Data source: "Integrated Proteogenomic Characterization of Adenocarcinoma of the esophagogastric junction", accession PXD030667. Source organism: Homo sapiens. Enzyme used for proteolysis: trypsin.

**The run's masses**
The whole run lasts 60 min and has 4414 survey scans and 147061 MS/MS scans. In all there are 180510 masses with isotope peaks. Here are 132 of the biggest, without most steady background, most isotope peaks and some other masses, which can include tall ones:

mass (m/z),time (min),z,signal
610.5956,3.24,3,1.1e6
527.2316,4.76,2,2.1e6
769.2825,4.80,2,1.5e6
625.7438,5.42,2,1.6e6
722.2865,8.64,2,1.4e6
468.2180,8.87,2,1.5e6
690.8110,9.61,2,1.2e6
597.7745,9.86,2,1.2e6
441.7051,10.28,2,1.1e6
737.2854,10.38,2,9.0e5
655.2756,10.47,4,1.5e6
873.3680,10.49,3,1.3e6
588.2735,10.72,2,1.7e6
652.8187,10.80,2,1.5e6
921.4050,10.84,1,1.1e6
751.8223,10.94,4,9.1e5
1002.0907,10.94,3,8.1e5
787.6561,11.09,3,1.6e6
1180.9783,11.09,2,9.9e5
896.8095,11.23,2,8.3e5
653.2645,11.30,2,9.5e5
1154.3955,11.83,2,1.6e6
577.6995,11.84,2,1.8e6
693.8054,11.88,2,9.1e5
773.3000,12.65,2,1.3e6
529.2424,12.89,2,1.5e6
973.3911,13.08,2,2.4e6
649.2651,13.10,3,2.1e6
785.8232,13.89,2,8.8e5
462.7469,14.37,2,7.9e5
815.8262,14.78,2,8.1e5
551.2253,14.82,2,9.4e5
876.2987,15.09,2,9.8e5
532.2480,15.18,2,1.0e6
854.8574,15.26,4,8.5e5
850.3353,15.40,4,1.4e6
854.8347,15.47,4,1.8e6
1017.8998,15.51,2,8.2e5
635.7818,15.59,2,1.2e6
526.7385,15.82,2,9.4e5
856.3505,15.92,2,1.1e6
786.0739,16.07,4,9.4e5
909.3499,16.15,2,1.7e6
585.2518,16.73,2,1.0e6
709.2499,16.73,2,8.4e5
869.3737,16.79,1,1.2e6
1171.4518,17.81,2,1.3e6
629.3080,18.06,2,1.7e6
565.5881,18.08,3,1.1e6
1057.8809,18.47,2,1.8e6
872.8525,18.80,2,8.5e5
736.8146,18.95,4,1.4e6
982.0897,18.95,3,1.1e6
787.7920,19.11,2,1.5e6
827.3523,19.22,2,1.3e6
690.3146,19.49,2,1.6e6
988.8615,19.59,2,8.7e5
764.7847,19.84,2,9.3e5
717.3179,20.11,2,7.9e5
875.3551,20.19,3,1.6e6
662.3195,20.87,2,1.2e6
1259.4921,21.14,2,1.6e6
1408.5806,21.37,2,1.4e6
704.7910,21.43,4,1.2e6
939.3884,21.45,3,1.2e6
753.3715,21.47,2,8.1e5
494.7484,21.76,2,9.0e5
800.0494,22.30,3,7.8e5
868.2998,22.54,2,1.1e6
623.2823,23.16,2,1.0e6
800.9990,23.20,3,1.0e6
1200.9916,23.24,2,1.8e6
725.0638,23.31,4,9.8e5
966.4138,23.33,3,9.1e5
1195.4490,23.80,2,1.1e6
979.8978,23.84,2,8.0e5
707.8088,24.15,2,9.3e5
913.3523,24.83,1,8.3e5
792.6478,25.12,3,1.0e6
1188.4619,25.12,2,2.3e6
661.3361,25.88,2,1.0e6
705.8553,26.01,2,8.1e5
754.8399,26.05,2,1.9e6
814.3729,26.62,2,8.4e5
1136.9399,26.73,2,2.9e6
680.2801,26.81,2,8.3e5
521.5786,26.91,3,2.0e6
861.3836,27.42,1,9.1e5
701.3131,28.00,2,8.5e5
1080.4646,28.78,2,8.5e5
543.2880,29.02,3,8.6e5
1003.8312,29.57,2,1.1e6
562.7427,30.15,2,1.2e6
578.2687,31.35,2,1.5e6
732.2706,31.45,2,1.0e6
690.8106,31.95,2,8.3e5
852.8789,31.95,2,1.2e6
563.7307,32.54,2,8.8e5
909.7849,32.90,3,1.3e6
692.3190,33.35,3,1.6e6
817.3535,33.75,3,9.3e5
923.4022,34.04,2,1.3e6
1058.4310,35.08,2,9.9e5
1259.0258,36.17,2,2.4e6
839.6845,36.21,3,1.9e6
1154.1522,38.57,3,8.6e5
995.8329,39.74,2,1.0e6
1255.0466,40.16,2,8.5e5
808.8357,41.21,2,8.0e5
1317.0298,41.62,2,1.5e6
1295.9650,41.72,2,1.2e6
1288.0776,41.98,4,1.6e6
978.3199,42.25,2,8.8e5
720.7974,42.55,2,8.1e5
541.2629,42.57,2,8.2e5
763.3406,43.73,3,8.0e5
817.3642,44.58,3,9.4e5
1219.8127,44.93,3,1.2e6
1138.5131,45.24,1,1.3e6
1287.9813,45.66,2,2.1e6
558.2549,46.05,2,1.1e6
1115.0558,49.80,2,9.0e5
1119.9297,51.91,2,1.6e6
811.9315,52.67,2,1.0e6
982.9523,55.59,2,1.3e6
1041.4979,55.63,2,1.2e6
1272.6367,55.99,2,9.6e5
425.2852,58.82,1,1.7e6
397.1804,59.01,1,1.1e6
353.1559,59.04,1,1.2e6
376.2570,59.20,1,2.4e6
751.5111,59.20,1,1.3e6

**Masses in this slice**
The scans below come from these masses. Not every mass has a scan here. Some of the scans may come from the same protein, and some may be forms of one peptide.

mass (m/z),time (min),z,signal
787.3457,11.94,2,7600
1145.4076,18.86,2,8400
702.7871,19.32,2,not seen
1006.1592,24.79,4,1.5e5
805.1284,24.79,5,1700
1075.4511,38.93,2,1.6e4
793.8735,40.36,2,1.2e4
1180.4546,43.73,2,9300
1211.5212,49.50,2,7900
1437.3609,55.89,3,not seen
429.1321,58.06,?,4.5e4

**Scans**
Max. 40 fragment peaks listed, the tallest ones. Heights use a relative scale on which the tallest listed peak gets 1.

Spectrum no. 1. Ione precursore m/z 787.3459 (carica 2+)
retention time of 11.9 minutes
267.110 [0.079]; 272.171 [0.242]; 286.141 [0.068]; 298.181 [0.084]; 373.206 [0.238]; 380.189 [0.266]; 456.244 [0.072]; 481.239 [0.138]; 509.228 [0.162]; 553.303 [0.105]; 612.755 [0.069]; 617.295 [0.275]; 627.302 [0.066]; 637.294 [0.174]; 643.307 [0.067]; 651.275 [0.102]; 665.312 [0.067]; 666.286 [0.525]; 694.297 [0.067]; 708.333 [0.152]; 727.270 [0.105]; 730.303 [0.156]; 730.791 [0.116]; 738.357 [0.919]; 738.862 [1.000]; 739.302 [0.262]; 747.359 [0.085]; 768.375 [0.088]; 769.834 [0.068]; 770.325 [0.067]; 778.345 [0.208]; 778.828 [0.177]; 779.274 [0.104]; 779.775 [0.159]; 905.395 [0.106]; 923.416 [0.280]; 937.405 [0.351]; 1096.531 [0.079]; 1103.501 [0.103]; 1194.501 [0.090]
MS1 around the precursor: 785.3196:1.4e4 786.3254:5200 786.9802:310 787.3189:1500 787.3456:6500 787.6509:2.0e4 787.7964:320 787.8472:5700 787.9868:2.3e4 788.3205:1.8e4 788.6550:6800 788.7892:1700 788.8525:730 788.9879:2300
Putative IDs:
1) LEHEQASQPT(+79.97)PEK - 99%
Source protein: Dystrobrevin alpha (DTNA, Q9Y4J8) (or a close relative)
Fragment ions:
ion	m/z
precursor-H3PO4(2+)+i	738.862
precursor-H3PO4(2+)	738.357
y11(2+)	666.286
y8	937.405
b8	923.416
y11-H3PO4(2+)	617.295
b3	380.189
y3	373.206
precursor-H2O(2+)	778.345
precursor-NH3(2+)	778.828
b5	637.294
b4	509.228
b6	708.333
a4	481.239
b8-H2O	905.395
y5-H3PO4	553.303
b10-H3PO4	1103.501
y5	651.275
y10	1194.501
y7-H3PO4	768.375
int(EH)	267.110
y10-H3PO4	1096.531
y4-H3PO4	456.244
b12-H3PO4(2+)	665.312

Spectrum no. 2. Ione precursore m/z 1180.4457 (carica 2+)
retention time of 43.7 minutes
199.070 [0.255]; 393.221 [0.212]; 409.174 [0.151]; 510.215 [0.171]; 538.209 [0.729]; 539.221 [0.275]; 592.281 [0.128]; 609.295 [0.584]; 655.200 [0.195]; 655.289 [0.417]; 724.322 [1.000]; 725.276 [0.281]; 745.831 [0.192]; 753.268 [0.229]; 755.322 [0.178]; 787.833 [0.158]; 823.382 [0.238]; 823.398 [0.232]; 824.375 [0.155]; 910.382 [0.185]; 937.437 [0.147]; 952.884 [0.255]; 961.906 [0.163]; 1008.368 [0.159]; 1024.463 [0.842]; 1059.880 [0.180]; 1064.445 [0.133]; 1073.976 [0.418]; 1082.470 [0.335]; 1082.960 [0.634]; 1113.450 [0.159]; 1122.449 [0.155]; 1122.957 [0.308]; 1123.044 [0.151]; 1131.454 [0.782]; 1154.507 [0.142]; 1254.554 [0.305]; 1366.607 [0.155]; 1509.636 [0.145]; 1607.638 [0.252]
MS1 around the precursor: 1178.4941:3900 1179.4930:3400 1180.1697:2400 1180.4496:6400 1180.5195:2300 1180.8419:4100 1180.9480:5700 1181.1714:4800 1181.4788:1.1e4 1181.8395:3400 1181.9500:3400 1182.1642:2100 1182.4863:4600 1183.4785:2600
Putative IDs:
1) ELN(+0.98)S(+79.97)EVGS(+79.97)ETESNVDSEFAR - 85%
2) other - 15%
Source protein: Dystrobrevin alpha (DTNA, Q9Y4J8)
Fragment ions:
ion	m/z
y6	724.322
y9	1024.463
precursor-H3PO4(2+)	1131.454
y5	609.295
b6-H3PO4	655.289
y11	1254.554
a6	725.276
y17-H3PO4(2+)	952.884
y14	1607.638
y7	823.398
b6	753.268
y3	393.221
y14-H3PO4(2+)	755.322
y8	937.437
y14-H3PO4	1509.636

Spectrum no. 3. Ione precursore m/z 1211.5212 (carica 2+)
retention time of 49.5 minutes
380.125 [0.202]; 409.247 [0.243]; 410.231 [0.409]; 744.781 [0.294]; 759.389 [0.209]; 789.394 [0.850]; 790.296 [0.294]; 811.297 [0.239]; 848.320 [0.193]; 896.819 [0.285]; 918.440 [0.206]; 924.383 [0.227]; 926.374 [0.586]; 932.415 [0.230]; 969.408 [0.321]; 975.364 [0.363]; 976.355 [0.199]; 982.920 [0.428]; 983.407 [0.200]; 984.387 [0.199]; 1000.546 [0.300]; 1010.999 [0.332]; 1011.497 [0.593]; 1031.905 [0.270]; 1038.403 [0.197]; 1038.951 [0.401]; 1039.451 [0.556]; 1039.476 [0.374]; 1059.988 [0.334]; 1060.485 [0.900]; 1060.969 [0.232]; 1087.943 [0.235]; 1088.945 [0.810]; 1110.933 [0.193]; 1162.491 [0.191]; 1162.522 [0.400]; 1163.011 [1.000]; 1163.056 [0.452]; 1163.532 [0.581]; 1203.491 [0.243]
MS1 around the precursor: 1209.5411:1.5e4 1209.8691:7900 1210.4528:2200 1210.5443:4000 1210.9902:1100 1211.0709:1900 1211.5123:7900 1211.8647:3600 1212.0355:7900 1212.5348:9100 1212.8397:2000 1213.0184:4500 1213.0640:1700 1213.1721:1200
Putative IDs: no peptide assigned

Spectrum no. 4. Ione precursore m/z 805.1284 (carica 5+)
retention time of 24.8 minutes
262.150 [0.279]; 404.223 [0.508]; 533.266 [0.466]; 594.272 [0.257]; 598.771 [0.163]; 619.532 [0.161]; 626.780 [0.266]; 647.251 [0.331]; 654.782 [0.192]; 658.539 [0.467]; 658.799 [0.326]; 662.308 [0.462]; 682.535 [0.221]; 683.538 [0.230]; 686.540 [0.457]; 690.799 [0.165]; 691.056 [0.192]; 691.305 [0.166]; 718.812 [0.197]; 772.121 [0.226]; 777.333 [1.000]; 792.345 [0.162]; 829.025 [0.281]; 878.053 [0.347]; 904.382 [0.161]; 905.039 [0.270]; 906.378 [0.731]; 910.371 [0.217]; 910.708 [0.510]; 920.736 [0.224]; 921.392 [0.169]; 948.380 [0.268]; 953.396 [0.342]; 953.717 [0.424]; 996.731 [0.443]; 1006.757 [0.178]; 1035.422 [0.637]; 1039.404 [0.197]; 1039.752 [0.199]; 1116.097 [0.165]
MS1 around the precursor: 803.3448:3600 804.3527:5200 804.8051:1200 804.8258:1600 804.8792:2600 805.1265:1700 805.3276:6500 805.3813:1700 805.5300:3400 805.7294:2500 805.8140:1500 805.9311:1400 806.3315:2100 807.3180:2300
Putative IDs:
1) QGEDLAHVQHPTGAGPHAQEEDS(+79.97)QEEEEEDEEAASR - 65%
2) QGEDLAHVQHPT(+79.97)GAGPHAQEEDSQEEEEEDEEAASR - 25%
These differ only in where the modification sits.
Source protein: Transmembrane protein 51 (TMEM51, Q9NW97)
Fragment ions (best match):
ion	m/z
y7	777.333
y8	906.378
y9	1035.422
b25(3+)+i	910.708
y4	404.223
y5	533.266
y6	662.308
b26(3+)	953.396
y11(2+)	647.251
y2	262.150
b25(3+)	910.371
b28(3+)	1039.404

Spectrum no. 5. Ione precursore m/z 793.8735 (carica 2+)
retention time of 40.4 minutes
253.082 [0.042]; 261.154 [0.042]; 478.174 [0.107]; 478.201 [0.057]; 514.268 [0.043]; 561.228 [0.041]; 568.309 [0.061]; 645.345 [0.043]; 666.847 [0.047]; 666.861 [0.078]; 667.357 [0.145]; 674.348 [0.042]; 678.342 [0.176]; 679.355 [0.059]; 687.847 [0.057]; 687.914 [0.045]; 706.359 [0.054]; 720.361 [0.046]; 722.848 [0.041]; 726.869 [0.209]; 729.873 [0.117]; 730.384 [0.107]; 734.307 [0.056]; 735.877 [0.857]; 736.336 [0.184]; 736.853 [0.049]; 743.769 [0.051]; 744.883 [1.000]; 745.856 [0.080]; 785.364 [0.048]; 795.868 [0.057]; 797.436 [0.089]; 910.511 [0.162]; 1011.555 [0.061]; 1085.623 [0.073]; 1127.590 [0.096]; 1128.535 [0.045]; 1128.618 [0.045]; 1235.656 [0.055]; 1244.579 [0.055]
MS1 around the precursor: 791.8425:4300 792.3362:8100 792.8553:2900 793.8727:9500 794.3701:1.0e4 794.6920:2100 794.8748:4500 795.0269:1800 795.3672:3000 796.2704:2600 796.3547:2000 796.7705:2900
Putative IDs:
1) SS(+79.97)PSHTISRPIPMP - 55%
2) S(+79.97)SPSHTISRPIPMP - 35%
3) other - 10%
These differ only in where the modification sits.
Source protein: Dystrobrevin alpha (DTNA, Q9Y4J8)
Fragment ions (best match):
ion	m/z
precursor-H3PO4(2+)	744.883
b13(2+)	736.336
y8	910.511
y7	797.436
y12(2+)	666.861
y9	1011.555
b5-H3PO4	478.201
y11	1235.656
precursor-NH3(2+)	785.364

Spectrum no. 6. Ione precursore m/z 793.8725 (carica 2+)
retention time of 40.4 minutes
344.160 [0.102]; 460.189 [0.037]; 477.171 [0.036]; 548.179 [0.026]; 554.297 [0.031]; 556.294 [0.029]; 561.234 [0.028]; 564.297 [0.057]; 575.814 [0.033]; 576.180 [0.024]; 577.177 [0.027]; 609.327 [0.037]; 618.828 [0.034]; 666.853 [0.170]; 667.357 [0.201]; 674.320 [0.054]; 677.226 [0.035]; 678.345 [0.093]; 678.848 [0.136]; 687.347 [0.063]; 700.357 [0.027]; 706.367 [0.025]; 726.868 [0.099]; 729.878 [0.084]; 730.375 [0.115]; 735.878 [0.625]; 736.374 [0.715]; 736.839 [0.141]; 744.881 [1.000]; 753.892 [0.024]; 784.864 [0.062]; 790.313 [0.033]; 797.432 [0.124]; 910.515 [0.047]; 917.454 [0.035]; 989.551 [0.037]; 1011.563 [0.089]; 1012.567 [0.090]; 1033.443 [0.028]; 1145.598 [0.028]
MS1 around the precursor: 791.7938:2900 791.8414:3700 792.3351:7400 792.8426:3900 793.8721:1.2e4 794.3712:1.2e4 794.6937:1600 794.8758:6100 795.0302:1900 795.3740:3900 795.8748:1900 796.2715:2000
Putative IDs:
1) SS(+79.97)PSHTISRPIPMP - 65%
2) S(+79.97)SPSHTISRPIPMP - 25%
3) SSPS(+79.97)HTISRPIPMP - 10%
These differ only in where the modification sits.
Source protein: Dystrobrevin alpha (DTNA, Q9Y4J8)
Fragment ions (best match):
ion	m/z
precursor-H3PO4(2+)	744.881
y12(2+)+i	667.357
y12(2+)	666.853
y7	797.432
y3	344.160
y9+i	1012.567
y9	1011.563
b13-H3PO4(2+)	687.347
precursor-H2O(2+)	784.864
y8	910.515
y11-H2O(2+)	609.327
b6	677.226
b7	790.313
y5	554.297
b9	1033.443
b11-H3PO4	1145.598
b5	576.180

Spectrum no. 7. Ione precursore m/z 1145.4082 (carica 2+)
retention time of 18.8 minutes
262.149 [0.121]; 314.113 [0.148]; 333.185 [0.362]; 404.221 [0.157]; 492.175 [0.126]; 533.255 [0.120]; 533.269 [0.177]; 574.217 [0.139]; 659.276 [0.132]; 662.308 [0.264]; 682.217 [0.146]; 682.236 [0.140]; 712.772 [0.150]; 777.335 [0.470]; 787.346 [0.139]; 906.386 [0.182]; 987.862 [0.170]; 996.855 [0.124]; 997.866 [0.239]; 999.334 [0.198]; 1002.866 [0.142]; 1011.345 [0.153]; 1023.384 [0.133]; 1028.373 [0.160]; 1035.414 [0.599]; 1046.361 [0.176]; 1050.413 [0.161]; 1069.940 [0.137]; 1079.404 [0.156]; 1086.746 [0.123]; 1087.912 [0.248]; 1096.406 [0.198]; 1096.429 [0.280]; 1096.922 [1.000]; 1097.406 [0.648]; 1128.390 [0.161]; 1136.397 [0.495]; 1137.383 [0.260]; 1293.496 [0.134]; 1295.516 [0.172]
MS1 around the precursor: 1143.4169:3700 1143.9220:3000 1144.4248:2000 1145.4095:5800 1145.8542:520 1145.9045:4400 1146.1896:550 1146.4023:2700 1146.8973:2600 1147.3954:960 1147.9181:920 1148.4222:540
Putative IDs:
1) AQEEDS(+79.97)QEEEEEDEEAASR - 99%
Source protein: Transmembrane protein 51 (TMEM51, Q9NW97)
Fragment ions:
ion	m/z
y9	1035.414
precursor-H2O(2+)	1136.397
y7	777.335
y3	333.185
precursor-H3PO4(2+)	1096.429
y6	662.308
y8	906.386
y5	533.269
b9-H3PO4	1028.373
y4	404.221
y10-NH3(2+)	574.217
y11	1293.496
y17-H3PO4(2+)	996.855
y2	262.149

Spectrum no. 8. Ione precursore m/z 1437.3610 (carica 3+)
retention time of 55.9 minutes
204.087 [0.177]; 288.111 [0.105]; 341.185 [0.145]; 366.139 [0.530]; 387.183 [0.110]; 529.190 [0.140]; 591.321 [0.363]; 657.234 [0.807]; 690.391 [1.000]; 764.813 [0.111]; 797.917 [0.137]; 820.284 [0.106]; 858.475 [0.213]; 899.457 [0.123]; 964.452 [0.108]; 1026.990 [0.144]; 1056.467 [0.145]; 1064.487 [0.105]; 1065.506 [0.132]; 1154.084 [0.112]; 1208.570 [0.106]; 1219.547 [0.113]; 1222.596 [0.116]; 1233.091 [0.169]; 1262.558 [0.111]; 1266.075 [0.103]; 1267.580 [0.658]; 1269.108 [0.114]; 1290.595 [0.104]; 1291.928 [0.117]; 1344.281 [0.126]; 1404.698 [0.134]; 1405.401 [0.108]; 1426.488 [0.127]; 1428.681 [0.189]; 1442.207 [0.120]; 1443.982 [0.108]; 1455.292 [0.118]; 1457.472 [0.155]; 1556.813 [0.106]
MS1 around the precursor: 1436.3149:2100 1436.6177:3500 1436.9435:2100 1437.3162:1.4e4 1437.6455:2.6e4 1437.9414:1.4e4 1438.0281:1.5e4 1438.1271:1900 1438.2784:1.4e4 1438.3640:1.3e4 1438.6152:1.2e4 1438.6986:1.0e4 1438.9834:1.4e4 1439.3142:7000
Putative IDs:
1) (+42.01)-AQVLHVPAPFPGTPGPASPPAFPAKDPDPPYSVET(+79.97)PYGYR - 25%
2) (+42.01)-AQVLHVPAPFPGTPGPAS(+79.97)PPAFPAKDPDPPYSVETPYGYR - 15%
3) (+42.01)-AQVLHVPAPFPGT(+79.97)PGPASPPAFPAKDPDPPYSVETPYGYR - 10%
4) other - 50%
These differ only in where the modification sits.
Source protein: KN motif and ankyrin repeat domain-containing protein 2 (KANK2, Q63ZY3), if the peptide is right
Fragment ions (best match):
ion	m/z
b6	690.391
b5	591.321
b8	858.475
b3	341.185
precursor-H3PO4(3+)	1404.698

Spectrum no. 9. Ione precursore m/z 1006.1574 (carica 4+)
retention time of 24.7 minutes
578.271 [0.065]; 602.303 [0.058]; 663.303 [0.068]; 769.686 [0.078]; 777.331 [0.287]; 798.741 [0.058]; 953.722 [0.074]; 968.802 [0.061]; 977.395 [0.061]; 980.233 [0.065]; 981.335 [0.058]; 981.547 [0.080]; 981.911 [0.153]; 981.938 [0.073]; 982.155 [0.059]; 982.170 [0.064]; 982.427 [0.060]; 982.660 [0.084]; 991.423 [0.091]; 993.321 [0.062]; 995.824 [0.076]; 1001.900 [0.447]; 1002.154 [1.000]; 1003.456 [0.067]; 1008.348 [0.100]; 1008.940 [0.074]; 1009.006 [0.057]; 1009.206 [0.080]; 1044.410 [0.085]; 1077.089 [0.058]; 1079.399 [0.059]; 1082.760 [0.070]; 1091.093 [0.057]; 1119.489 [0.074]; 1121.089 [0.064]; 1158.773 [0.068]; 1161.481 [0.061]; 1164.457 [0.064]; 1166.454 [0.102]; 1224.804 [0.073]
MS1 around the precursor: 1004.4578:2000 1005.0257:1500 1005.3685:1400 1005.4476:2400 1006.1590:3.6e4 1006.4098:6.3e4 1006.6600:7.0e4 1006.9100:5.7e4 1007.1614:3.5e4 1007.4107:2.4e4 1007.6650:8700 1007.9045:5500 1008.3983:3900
Putative IDs:
1) QGEDLAHVQHPTGAGPHAQEEDS(+79.97)QEEEEEDEEAASR - 45%
2) QGEDLAHVQHPT(+79.97)GAGPHAQEEDSQEEEEEDEEAASR - 10%
3) other - 45%
These differ only in where the modification sits.
Source protein: Transmembrane protein 51 (TMEM51, Q9NW97), if the peptide is right
Fragment ions (best match):
ion	m/z
precursor-NH3(4+)+i	1002.154
precursor-NH3(4+)	1001.900
y7	777.331
b17(3+)	578.271
y10	1164.457
y16(2+)	981.335
y29(3+)	1091.093

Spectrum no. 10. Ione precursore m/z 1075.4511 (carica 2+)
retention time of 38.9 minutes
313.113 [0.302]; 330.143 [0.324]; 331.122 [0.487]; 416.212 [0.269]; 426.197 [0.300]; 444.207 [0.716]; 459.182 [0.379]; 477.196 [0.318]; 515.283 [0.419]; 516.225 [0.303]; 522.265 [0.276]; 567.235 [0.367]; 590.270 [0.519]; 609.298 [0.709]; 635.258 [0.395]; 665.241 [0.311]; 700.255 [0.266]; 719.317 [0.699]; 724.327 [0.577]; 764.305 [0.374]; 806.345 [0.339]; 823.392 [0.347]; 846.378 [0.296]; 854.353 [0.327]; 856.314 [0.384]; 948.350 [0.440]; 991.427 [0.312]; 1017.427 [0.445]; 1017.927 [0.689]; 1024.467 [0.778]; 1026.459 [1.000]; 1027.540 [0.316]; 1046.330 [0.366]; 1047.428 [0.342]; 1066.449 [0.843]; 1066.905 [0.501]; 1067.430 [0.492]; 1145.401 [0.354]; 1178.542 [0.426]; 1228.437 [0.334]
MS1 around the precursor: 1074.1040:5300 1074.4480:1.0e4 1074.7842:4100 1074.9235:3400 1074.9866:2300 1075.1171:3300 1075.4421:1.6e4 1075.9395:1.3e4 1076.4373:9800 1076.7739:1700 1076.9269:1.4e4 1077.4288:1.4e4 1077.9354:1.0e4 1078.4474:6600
Putative IDs:
1) LNSEVGS(+79.97)ETESNVDSEFAR - 45%
2) LNSEVGSET(+79.97)ESNVDSEFAR - 40%
3) other - 15%
These differ only in where the modification sits.
Source protein: Dystrobrevin alpha (DTNA, Q9Y4J8)
Fragment ions (best match):
ion	m/z
precursor-H3PO4(2+)	1026.459
precursor-H2O(2+)	1066.449
y9	1024.467
b4	444.207
y5	609.298
y6	724.327
int(NSE)	331.122
y7	823.392
int(NSE-H2O)	313.113
b4-H2O	426.197
y4	522.265
a4	416.212

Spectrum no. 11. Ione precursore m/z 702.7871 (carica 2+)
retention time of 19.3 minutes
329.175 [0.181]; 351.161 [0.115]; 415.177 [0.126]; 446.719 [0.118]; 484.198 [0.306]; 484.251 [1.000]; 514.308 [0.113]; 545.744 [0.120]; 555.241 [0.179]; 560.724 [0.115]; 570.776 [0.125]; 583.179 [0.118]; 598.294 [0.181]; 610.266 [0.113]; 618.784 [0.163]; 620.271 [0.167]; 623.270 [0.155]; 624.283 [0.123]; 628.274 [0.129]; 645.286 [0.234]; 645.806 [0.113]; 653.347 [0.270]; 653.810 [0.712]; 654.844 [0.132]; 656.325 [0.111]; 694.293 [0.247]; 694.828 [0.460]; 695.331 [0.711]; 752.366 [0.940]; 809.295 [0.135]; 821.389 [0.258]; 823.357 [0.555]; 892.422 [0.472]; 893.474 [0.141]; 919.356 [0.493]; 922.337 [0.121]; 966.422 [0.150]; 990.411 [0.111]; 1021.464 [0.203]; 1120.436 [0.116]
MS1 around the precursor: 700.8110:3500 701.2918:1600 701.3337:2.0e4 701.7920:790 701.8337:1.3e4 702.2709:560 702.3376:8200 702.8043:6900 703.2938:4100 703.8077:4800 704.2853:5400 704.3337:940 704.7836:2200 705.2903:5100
Putative IDs:
1) ADVEAS(+79.97)PGNPPDR - 99%
Source protein: Transmembrane protein 51 (TMEM51, Q9NW97)
Fragment ions:
ion	m/z
y4	484.251
y7	752.366
precursor-H3PO4(2+)	653.810
b9-H3PO4	823.357
y8	919.356
y9-H3PO4	892.422
y8-H3PO4	821.389
precursor-NH3(2+)	694.293
y10-H3PO4	1021.464
y5	598.294
b6-H3PO4	555.241
b4	415.177
y9-H3PO4(2+)	446.719
y9	990.411

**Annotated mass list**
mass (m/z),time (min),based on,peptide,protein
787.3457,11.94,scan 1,LEHEQASQPT(+79.97)PEK,DTNA (or a close relative)
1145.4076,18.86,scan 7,AQEEDS(+79.97)QEEEEEDEEAASR,TMEM51
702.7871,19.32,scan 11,ADVEAS(+79.97)PGNPPDR,TMEM51
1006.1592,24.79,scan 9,QGEDLAHVQHPTGAGPHAQEEDS(+79.97)QEEEEEDEEAASR (only a guess),"TMEM51, if the peptide is right"
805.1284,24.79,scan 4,QGEDLAHVQHPTGAGPHAQEEDS(+79.97)QEEEEEDEEAASR (site uncertain),TMEM51
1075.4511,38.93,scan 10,LNSEVGS(+79.97)ETESNVDSEFAR (site uncertain),DTNA
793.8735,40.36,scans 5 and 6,SS(+79.97)PSHTISRPIPMP (site uncertain),DTNA
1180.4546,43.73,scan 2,ELN(+0.98)S(+79.97)EVGS(+79.97)ETESNVDSEFAR,DTNA
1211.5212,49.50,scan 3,unassigned,-
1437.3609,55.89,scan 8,(+42.01)-AQVLHVPAPFPGTPGPASPPAFPAKDPDPPYSVET(+79.97)PYGYR (only a guess),"KANK2, if the peptide is right"
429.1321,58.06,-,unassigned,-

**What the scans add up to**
- Scans 1, 2, 5, 6 and 10: 4 peptides of Dystrobrevin alpha (DTNA, Q9Y4J8). These scans cover residues 495-507, 563-576 and 634-653 of its 743 residues. 1 of the peptides could also come from a close relative.
- Scans 4, 7 and 11: 3 peptides of Transmembrane protein 51 (TMEM51, Q9NW97). These scans cover residues 93-128 and 177-189 of its 253 residues. Scan 9 may belong here too.